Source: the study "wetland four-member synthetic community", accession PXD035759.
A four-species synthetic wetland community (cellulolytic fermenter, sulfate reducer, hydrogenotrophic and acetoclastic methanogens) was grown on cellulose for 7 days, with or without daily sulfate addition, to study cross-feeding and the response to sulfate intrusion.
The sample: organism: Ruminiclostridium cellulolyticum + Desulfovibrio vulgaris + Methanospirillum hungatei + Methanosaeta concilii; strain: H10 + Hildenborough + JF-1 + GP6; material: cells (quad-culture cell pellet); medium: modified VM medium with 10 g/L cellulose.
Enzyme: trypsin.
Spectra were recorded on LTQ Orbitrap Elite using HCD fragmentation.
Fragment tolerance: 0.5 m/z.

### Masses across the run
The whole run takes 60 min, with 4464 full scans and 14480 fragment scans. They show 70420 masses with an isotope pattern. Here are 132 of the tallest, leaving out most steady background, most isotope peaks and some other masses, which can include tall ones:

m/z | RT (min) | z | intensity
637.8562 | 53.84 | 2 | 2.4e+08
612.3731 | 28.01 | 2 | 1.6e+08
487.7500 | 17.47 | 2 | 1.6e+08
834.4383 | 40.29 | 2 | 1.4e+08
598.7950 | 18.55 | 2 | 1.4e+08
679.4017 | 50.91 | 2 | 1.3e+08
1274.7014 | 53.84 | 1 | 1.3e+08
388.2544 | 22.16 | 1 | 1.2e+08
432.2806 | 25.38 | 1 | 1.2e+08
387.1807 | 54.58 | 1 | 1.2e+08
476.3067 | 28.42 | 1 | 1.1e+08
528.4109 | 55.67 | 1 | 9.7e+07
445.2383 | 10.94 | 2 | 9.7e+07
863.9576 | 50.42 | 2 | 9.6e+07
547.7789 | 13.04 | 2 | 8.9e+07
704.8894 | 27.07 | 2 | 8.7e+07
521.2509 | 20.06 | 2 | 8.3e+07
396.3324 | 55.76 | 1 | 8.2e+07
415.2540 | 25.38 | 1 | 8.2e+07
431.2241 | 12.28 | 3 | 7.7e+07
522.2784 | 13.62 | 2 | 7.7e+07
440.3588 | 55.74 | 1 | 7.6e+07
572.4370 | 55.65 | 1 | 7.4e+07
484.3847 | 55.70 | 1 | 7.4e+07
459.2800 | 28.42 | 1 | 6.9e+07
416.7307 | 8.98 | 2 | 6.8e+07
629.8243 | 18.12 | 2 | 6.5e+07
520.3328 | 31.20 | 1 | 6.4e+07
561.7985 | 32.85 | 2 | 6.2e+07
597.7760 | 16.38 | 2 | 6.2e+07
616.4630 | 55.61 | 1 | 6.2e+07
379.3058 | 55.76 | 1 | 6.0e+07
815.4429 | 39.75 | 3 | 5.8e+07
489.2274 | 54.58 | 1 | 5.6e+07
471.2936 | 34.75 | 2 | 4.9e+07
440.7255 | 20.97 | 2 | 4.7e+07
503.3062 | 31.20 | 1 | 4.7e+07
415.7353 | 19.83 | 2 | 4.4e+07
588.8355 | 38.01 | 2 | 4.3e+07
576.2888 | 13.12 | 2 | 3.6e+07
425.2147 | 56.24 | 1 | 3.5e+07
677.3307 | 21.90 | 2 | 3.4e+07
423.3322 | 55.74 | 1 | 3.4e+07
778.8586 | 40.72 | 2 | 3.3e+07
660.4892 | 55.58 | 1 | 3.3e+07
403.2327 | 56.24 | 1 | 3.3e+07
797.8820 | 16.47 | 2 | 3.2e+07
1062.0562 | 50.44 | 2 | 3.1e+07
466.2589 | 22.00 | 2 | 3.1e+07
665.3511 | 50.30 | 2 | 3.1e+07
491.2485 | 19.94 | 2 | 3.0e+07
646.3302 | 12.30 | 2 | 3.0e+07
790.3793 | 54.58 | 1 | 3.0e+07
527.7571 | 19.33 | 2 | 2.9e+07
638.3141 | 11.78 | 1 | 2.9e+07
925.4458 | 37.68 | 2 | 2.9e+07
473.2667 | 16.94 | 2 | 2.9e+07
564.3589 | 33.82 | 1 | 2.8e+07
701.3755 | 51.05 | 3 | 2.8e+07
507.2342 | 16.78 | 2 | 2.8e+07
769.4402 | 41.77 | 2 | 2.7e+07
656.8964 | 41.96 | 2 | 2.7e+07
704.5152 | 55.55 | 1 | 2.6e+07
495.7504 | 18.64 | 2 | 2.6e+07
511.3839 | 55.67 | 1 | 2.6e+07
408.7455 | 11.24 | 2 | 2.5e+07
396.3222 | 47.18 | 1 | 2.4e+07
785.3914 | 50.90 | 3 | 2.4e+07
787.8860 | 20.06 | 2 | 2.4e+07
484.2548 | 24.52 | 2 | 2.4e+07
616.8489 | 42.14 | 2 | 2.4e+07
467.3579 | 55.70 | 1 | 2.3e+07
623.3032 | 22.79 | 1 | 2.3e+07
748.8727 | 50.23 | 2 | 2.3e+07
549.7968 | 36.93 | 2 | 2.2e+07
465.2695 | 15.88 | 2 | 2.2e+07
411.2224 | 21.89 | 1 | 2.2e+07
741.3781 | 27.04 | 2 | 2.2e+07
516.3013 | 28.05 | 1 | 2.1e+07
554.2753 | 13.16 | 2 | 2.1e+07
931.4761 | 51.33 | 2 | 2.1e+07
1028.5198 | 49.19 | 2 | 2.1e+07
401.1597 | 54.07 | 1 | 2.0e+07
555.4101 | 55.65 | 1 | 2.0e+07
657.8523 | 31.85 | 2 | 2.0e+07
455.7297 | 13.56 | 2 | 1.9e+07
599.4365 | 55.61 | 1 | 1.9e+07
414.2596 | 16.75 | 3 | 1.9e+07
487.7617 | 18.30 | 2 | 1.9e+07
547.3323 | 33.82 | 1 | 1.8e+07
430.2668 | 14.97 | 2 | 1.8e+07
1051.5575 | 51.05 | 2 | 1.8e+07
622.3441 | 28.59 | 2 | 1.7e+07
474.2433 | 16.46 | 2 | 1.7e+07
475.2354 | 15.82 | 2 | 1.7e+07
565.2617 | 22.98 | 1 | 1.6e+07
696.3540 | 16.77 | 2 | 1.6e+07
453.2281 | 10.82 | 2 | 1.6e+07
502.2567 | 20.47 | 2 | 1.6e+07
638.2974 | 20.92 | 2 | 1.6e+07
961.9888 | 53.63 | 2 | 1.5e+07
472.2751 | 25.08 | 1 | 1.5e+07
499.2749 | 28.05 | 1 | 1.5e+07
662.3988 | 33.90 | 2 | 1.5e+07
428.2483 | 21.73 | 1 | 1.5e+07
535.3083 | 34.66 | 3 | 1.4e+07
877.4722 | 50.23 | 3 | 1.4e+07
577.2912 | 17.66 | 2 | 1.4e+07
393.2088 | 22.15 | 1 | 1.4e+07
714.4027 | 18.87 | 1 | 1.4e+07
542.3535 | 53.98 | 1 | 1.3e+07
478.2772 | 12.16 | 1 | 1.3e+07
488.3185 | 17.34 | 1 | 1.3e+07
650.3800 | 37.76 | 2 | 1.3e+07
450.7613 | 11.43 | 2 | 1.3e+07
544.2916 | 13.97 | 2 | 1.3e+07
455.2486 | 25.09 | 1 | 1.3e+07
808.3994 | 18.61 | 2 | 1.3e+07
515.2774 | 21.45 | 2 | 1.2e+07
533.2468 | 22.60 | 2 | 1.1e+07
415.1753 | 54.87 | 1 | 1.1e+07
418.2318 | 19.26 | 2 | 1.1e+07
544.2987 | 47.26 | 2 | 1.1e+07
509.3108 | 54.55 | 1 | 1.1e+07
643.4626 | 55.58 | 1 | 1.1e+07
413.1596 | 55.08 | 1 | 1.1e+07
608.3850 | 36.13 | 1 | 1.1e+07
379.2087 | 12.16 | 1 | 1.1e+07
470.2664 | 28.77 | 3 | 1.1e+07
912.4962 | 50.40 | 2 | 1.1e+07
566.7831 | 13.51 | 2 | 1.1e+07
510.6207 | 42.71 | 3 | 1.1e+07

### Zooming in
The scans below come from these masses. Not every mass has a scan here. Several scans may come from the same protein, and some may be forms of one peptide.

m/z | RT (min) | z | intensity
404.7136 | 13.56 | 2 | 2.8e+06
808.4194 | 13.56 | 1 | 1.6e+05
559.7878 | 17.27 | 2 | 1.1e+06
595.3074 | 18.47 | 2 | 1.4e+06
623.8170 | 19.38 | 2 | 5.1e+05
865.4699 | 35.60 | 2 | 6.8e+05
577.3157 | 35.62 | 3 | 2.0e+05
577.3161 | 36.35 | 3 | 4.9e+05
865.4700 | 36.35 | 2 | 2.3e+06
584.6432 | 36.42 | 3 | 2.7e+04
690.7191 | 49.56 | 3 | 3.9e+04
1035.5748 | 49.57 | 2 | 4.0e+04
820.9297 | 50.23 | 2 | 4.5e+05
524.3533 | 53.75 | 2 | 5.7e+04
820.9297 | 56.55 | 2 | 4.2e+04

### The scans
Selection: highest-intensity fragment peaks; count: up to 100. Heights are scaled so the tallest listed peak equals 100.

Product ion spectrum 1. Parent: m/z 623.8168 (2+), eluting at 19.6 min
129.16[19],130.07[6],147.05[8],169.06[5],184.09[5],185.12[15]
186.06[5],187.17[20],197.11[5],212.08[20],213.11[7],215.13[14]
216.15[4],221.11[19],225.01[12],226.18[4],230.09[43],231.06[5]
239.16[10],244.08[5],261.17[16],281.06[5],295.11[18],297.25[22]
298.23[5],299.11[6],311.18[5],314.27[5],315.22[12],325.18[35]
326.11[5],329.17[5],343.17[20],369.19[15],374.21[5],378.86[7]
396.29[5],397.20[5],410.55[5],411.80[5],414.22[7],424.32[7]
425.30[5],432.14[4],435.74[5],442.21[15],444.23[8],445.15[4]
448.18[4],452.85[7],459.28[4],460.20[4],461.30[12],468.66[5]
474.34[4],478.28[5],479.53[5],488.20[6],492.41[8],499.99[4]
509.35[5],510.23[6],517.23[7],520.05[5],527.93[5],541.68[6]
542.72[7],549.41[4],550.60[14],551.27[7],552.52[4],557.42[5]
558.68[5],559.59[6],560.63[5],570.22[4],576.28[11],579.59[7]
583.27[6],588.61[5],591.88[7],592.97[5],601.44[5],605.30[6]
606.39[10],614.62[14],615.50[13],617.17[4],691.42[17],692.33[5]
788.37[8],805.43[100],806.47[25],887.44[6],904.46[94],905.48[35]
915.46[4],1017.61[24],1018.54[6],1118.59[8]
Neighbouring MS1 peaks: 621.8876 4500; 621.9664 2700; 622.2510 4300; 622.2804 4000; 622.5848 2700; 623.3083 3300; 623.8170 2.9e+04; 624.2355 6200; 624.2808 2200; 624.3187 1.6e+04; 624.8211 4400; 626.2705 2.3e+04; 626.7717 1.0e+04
Interpretation: GATLVNDDSLNK (99%)
Fragment assignments:
b2 or y1-H2O	129.16
y1	147.05
b3-H2O	212.08
b3	230.09
y2	261.17
a4	315.22
b4-H2O	325.18
b4	343.17
y3	374.21
a5	414.22
b5-H2O	424.32
b5	442.21
y4	461.30
y5	576.28
y6	691.42
y6 13C	692.33
y7-NH3	788.37
y7	805.43
y7 13C	806.47
y8-NH3	887.44
y8	904.46
y8 13C	905.48
y9	1017.61
y9 13C	1018.54
y10	1118.59

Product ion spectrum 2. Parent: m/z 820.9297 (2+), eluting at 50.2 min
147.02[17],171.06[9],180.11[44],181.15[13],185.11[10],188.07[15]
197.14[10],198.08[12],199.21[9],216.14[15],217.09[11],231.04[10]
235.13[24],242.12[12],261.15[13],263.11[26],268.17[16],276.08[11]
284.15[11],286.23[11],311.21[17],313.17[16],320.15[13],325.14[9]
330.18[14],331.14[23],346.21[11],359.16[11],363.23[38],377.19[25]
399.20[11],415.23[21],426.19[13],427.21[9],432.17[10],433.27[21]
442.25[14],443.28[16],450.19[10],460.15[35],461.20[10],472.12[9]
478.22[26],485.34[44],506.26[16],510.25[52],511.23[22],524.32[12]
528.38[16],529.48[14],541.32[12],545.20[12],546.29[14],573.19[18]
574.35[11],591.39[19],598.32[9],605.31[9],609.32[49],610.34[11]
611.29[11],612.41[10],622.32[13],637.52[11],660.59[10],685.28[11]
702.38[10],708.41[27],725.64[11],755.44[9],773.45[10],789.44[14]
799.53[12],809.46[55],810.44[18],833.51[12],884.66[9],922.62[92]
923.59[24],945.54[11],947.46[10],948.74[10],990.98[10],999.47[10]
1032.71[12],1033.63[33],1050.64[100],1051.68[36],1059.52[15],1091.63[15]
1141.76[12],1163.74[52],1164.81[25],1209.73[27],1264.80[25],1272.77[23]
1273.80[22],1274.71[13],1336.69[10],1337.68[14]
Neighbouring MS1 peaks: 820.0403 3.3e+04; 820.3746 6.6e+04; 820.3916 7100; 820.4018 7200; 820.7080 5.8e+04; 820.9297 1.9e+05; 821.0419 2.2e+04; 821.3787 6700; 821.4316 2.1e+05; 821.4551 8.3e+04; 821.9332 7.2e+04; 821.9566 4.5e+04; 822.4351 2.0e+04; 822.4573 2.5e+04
Interpretation: FDNTLQLTVVFSEK (99%)
Fragment assignments:
y1	147.02
a2	235.13
b2	263.11
y2	276.08
y3-NH3	346.21
b3-H2O	359.16
y3	363.23
b3	377.19
a4	450.19
b4-H2O	460.15
b4	478.22
y4	510.25
y4 13C	511.23
b5 or y5-H2O	591.39
y5	609.32
y5 13C	610.34
b6-NH3	702.38
y6	708.41
y7	809.46
y7 13C	810.44
y8	922.62
y8 13C	923.59
y9-NH3	1033.63
y9	1050.64
y9 13C	1051.68
y10	1163.74
y10 13C	1164.81
y11	1264.80

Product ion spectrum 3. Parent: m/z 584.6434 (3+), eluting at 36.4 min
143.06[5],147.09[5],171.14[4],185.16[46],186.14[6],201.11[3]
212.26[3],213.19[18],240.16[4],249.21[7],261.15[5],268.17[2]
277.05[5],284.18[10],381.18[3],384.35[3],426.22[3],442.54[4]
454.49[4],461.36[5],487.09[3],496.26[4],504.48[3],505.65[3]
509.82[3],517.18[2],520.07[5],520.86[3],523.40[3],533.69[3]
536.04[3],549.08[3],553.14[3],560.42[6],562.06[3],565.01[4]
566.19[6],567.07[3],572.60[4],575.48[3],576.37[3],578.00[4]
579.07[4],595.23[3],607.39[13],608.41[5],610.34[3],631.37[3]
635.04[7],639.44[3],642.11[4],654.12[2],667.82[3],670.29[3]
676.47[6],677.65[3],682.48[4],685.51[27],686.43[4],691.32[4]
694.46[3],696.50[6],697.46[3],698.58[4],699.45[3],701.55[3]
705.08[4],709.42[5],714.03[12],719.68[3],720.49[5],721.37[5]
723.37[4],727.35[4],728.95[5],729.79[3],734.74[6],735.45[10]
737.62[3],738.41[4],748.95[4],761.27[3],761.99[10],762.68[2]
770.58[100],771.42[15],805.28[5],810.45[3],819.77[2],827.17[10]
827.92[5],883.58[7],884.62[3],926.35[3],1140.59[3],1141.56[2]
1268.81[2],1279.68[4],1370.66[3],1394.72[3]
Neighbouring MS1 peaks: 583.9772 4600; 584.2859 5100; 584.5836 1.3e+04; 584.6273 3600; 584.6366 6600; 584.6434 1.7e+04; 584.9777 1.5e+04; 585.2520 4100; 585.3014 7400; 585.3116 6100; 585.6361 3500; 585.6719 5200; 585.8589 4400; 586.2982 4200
Interpretation: no confident match

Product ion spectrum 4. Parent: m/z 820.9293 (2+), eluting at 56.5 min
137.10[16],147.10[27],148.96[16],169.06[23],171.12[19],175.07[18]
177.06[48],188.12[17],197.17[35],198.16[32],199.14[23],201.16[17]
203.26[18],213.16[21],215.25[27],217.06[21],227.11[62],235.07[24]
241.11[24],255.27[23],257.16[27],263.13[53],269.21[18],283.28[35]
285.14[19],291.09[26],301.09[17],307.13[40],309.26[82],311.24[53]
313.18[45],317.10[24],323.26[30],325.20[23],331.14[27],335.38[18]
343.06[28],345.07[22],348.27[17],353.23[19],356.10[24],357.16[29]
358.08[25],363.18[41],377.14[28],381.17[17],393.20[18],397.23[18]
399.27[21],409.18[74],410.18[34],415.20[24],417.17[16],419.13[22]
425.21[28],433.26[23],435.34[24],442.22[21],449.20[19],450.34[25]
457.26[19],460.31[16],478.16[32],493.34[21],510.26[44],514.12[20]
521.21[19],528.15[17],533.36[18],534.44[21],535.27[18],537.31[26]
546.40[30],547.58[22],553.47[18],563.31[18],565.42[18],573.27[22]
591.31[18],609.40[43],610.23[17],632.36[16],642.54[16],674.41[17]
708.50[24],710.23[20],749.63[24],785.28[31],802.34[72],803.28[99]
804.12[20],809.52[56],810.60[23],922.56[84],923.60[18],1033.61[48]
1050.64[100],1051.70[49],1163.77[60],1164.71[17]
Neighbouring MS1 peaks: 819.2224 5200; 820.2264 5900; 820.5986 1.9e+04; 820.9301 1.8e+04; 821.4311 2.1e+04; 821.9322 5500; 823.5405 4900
The same precursor as scan 2, but 6 min later. The peaks in common include scan 2's y3, y4, y5, y6, y7, y8, y9 and y10.
Interpretation: FDNTLQLTVVFSEK (99%)
Fragment assignments:
y1	147.10
a2	235.07
b2	263.13
y3	363.18
b3	377.14
b4-H2O	460.31
b4	478.16
y4	510.26
a5	563.31
b5-H2O	573.27
b5	591.31
y5	609.40
y5 13C	610.23
y6	708.50
y7	809.52
y7 13C	810.60
y8	922.56
y8 13C	923.60
y9	1050.64
y9 13C	1051.70
y10	1163.77
y10 13C	1164.71

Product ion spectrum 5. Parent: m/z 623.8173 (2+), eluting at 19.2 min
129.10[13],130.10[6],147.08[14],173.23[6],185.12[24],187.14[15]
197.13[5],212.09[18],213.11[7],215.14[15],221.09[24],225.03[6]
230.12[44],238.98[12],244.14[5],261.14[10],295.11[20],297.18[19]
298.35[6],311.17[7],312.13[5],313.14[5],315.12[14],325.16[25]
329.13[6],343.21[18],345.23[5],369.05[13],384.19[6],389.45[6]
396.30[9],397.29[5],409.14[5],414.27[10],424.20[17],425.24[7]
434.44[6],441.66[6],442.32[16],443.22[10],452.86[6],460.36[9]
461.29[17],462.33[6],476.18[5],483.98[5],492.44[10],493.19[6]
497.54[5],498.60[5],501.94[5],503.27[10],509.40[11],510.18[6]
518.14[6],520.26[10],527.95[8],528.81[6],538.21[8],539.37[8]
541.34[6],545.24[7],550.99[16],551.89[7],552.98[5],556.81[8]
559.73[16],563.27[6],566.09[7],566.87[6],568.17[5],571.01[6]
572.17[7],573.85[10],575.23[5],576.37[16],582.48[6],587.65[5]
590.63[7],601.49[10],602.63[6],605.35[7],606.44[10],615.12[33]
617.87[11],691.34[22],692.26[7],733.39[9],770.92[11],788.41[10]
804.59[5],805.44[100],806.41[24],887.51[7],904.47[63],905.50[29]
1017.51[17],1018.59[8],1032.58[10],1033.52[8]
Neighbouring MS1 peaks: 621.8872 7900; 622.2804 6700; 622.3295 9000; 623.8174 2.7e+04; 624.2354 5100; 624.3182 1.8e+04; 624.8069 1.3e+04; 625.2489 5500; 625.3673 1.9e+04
The same precursor as scan 1 and at about the same time. Recurring here: scan 1's y1, y2, y4, y5, y6, y7, y8 and y9.
Interpretation: GATLVNDDSLNK (99%)
Fragment assignments:
b2	129.10
y1	147.08
b3-H2O	212.09
b3	230.12
y2-NH3	244.14
y2	261.14
a4	315.12
b4-H2O	325.16
b4	343.21
a5	414.27
b5-H2O	424.20
b5-H2O 13C	425.24
b5	442.32
y4	461.29
y4 13C	462.33
y9++	509.40
b6-H2O	538.21
y5	576.37
precursor-H2O++	615.12
y6	691.34
y6 13C	692.26
y7	805.44
y7 13C	806.41
y8-NH3	887.51
y8	904.47
y8 13C	905.50
y9	1017.51
y9 13C	1018.59

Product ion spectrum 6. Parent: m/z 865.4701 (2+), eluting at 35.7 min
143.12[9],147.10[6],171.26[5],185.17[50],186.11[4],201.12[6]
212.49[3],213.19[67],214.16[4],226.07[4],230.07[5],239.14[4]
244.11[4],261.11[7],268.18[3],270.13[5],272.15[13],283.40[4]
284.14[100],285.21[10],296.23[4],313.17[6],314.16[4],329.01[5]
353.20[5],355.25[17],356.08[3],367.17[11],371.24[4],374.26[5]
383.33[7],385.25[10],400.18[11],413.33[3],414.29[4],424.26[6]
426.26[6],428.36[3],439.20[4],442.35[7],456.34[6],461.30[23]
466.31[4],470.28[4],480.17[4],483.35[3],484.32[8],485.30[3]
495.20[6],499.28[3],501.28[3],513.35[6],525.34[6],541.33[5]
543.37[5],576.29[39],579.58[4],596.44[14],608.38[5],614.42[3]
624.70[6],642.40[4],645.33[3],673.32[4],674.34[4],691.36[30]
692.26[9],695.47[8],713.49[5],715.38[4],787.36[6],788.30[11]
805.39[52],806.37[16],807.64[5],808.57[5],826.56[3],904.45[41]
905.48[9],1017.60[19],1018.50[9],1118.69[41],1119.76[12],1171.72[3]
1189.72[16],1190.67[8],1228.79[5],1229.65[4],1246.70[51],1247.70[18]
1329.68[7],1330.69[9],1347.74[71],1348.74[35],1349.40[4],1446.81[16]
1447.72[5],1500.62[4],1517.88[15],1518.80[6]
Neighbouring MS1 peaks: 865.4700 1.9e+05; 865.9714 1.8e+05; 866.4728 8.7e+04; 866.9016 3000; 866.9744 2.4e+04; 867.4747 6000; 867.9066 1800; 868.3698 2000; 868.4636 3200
Compared with scan 5, this peptide measures about 483.31 Da heavier. Recurring here: that scan's y1, y2, y4, y5, y6, y7, y8 and y9. Moved by the same mass: that scan's b3 to 713.49 (b8 here), b4 to 826.56 (b9 here).
Interpretation: VIAVTGATLVNDDSLNK (99%)
Fragment assignments:
y1	147.10
a2	185.17
b2	213.19
y2-NH3	244.11
y2	261.11
b3	284.14
a4	355.25
y3	374.26
b4	383.33
a5	456.34
y4	461.30
b5-H2O	466.31
b5	484.32
b5 13C	485.30
a6	513.35
b6	541.33
y5	576.29
y6-H2O	673.32
y6	691.36
y6 13C	692.26
b8-H2O	695.47
b8	713.49
y7-H2O	787.36
y7-NH3	788.30
y7	805.39
y7 13C	806.37
b9-H2O	808.57
b9	826.56
y8	904.45
y8 13C	905.48
y9	1017.60
y9 13C	1018.50
y10	1118.69
y10 13C	1119.76
y11-H2O	1171.72
y11	1189.72
y11 13C	1190.67
y12	1246.70
y12 13C	1247.70
y13-H2O	1329.68
y13-NH3	1330.69
y13	1347.74
y13 13C	1348.74
y14	1446.81
y14 13C	1447.72
y15	1517.88
y15 13C	1518.80

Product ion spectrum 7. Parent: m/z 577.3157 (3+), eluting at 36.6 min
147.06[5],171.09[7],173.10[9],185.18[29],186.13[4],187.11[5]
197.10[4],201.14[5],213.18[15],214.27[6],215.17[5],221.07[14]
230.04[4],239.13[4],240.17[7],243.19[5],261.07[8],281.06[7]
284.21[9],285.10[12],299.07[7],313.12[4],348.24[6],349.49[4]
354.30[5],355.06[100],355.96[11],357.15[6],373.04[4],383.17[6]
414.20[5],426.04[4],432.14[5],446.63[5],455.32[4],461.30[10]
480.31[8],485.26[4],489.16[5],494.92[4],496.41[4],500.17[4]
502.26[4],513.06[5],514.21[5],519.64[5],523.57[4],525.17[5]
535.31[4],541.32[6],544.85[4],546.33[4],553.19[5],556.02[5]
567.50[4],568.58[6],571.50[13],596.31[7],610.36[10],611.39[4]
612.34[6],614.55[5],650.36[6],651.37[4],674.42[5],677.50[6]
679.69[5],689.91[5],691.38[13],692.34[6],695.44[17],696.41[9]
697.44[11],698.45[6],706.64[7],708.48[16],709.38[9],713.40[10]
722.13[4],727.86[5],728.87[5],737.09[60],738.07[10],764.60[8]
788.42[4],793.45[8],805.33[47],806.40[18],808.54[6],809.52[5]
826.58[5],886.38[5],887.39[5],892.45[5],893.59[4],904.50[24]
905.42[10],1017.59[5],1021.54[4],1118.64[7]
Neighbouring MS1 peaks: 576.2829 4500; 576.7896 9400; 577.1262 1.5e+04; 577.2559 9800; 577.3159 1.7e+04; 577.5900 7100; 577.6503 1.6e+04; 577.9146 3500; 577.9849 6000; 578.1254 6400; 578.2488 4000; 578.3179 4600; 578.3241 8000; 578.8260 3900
Same neutral mass as scan 6, in a different charge state. Recurring here: that scan's y1, y2, y4, y6, y7, y8, y9 and y10.
Interpretation: VIAVTGATLVNDDSLNK (99%)
Fragment assignments:
y1	147.06
a2	185.18
b2	213.18
y2	261.07
b3	284.21
y4	461.30
b6	541.32
precursor-H2O+++	571.50
b7	612.34
y6	691.38
y6 13C	692.34
b8-H2O	695.44
b8-H2O 13C	696.41
b8	713.40
y7	805.33
y7 13C	806.40
b9-H2O	808.54
b9	826.58
y8	904.50
y8 13C	905.42
y9	1017.59
y10	1118.64

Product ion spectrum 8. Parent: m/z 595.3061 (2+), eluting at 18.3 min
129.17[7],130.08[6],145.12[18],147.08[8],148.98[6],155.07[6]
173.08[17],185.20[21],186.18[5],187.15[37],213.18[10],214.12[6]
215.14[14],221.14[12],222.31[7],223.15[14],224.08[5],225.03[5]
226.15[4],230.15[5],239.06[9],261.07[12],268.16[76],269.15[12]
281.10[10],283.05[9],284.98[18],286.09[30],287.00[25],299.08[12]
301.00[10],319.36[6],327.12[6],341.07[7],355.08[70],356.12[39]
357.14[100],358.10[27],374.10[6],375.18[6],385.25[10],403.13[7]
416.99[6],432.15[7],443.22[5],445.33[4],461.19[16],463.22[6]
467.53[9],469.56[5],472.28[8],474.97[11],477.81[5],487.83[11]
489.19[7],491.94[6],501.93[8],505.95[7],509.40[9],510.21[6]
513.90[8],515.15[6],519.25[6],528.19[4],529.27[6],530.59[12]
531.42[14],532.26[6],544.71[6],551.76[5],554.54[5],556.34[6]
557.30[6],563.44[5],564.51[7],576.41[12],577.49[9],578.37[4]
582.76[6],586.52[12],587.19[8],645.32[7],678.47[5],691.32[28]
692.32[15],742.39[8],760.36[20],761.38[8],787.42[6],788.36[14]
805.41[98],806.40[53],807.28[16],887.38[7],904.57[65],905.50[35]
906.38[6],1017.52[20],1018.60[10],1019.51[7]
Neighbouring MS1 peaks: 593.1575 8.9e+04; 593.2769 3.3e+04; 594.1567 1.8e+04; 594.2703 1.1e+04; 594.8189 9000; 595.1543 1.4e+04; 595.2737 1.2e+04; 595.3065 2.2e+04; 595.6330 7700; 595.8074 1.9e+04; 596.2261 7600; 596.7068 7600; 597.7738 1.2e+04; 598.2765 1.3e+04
Against scan 1, this peptide measures about 57.02 Da lighter. Shared peaks include scan 1's y1, y2, y4, y5, y6, y7, y8 and y9. Moved by the same mass: scan 1's b3 to 173.08 (b2 here), b4 to 286.09 (b3 here), b5 to 385.25 (b4 here).
Interpretation: ATLVNDDSLNK (99%)
Fragment assignments:
y1-H2O	129.17
a2	145.12
y1	147.08
b2-H2O	155.07
b2	173.08
y2	261.07
b3-H2O	268.16
b3	286.09
b4	385.25
y7++	403.13
y4-H2O	443.22
y4	461.19
y9++	509.40
y5	576.41
precursor-H2O++	586.52
y6	691.32
y6 13C	692.32
y7-H2O	787.42
y7-NH3 or a8	788.36
y7	805.41
y7 13C	806.40
y8-NH3	887.38
y8	904.57
y8 13C	905.50
y9	1017.52
y9 13C	1018.60

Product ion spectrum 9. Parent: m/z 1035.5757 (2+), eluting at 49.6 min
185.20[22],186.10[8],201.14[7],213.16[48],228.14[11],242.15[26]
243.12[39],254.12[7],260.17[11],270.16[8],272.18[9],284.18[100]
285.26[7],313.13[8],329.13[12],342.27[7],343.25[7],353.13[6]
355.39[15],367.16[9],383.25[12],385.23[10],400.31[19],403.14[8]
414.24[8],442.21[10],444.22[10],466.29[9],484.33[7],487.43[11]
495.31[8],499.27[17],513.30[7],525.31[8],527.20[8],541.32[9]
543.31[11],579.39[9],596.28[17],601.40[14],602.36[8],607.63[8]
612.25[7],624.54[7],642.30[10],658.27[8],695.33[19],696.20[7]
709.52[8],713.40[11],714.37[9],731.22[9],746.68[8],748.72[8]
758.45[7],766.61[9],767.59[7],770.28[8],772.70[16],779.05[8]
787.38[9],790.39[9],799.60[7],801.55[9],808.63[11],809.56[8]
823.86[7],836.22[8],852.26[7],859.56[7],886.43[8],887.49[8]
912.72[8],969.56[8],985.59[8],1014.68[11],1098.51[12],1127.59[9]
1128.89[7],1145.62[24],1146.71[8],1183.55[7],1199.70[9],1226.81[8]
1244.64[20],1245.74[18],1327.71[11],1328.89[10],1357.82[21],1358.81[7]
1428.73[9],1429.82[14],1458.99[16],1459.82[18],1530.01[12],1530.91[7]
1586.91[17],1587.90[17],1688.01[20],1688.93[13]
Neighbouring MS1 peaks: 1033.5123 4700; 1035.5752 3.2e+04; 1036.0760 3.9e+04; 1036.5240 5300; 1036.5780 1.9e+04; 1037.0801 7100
Compared with scan 6, this peptide measures about 340.21 Da heavier. Shared peaks include scan 6's b2, b3, b4, b5, b6 and b8. Moved by the same mass: that scan's y1 to 487.43 (y4 here), y2 to 601.40 (y5 here), y4 to 801.55 (y7 here), y7 to 1145.62 (y10 here), y8 to 1244.64 (y11 here).
Interpretation: VIAVTGATLVNDDSLNKVQL (99%)
Fragment assignments:
a2	185.20
b2	213.16
y2-H2O	242.15
y2-NH3	243.12
y2	260.17
b3	284.18
y3-NH3	342.27
a4	355.39
b4	383.25
b5-H2O	466.29
b5	484.33
y4	487.43
a6	513.30
b6	541.32
y5	601.40
b7	612.25
b8-H2O	695.33
b8-H2O 13C	696.20
b8	713.40
y7	801.55
b9-H2O	808.63
y10-H2O	1127.59
y10	1145.62
y10 13C	1146.71
y11-H2O	1226.81
y11	1244.64
y11 13C	1245.74
y12	1357.82
y12 13C	1358.81
y13	1458.99
y13 13C	1459.82
y14	1530.01
y14 13C	1530.91
y15	1586.91
y15 13C	1587.90
y16	1688.01
y16 13C	1688.93

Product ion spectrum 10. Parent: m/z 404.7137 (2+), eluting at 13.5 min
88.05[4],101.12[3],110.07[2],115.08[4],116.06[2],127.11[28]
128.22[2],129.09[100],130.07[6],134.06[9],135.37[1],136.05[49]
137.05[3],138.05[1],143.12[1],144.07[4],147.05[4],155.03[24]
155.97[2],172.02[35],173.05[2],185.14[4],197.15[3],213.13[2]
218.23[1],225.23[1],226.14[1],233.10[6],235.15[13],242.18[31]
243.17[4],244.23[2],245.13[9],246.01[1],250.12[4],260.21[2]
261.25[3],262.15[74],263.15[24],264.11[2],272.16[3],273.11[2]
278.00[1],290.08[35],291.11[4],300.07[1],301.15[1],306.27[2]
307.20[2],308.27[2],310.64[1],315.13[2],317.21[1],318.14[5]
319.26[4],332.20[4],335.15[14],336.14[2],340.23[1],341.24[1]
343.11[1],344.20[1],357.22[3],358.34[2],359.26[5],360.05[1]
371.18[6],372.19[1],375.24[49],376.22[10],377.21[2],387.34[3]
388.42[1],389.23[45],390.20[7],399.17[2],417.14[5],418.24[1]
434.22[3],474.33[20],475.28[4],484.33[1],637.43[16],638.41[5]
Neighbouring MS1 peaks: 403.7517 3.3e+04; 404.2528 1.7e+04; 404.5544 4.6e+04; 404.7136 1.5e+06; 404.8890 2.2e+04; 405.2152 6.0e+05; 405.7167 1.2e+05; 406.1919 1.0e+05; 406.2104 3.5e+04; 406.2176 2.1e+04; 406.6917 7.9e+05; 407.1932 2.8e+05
Interpretation: GNYVIKD (99%)
Fragment assignments:
y1	134.06
Imm-Y	136.05
a2	144.07
b2-NH3	155.03
b2	172.02
y2-NH3	245.13
y2	262.15
b3-NH3	318.14
b3	335.15
y3-H2O	357.22
y3	375.24
b4-NH3	417.14
b4-NH3 13C	418.24
b4	434.22
y4	474.33
y4 13C	475.28
y5	637.43
y5 13C	638.41

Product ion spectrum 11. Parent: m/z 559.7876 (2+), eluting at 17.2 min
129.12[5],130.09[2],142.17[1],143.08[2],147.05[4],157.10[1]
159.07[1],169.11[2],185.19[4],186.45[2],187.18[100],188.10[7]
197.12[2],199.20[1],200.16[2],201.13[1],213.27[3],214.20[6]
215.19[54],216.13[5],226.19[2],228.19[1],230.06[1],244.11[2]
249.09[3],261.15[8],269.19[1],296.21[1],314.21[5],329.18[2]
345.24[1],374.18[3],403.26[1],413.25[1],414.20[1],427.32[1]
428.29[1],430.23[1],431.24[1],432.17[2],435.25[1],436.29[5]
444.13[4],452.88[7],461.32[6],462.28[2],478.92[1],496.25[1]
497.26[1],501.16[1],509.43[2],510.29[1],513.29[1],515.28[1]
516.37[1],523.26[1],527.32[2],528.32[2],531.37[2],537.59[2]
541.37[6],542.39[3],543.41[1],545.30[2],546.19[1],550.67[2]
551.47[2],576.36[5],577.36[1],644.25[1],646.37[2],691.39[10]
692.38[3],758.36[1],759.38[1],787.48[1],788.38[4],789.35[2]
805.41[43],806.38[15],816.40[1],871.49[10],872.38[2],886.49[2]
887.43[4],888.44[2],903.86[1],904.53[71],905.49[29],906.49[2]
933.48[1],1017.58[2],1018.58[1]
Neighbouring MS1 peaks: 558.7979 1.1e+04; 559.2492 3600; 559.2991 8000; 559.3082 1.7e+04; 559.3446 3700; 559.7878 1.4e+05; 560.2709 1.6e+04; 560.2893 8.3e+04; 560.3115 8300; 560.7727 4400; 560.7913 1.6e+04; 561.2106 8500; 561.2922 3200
Against scan 8, this peptide measures about 71.04 Da lighter. The peaks in common include scan 8's y1, y2, y4, y5, y6, y7, y8 and y9++. Moved by the same mass: that scan's b3 to 215.19 (b2 here), b4 to 314.21 (b3 here).
Interpretation: TLVNDDSLNK (99%)
Fragment assignments:
y1-H2O	129.12
y1	147.05
a2	187.18
b2	215.19
y2-NH3	244.11
y2	261.15
b3	314.21
y3	374.18
y8++	452.88
y4	461.32
y4 13C	462.28
y9++	509.43
y5	576.36
y5 13C	577.36
y6	691.39
y6 13C	692.38
y7-NH3	788.38
y7-NH3 13C	789.35
y7	805.41
y7 13C	806.38
y8-NH3	887.43
y8-NH3 13C	888.44
y8	904.53
y8 13C	905.49

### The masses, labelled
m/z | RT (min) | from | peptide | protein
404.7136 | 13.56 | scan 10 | GNYVIKD | SLH domain-containing protein (B8I1Q1)
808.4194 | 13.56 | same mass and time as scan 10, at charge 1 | GNYVIKD | SLH domain-containing protein (B8I1Q1)
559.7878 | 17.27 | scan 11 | TLVNDDSLNK | SLH domain-containing protein (B8I1Q1)
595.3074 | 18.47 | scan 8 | ATLVNDDSLNK | SLH domain-containing protein (B8I1Q1)
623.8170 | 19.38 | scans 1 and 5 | GATLVNDDSLNK | SLH domain-containing protein (B8I1Q1)
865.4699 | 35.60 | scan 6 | VIAVTGATLVNDDSLNK | SLH domain-containing protein (B8I1Q1)
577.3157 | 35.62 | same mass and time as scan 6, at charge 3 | VIAVTGATLVNDDSLNK | SLH domain-containing protein (B8I1Q1)
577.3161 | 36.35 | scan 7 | VIAVTGATLVNDDSLNK | SLH domain-containing protein (B8I1Q1)
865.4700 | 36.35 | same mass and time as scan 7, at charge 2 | VIAVTGATLVNDDSLNK | SLH domain-containing protein (B8I1Q1)
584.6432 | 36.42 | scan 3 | not assigned | -
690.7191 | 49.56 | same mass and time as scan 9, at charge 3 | VIAVTGATLVNDDSLNKVQL | SLH domain-containing protein (B8I1Q1)
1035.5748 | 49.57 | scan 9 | VIAVTGATLVNDDSLNKVQL | SLH domain-containing protein (B8I1Q1)
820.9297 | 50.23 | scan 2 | FDNTLQLTVVFSEK | SLH domain-containing protein (B8I1Q1)
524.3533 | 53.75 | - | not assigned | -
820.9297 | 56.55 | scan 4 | FDNTLQLTVVFSEK | SLH domain-containing protein (B8I1Q1)

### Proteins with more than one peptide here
- Scans 1, 2, 4, 5, 6, 7, 8, 9, 10 and 11: 7 peptides of SLH domain-containing protein (Ccel_3398, B8I1Q1). These scans cover residues 553-566, 576-582 and 587-606 of its 974 residues.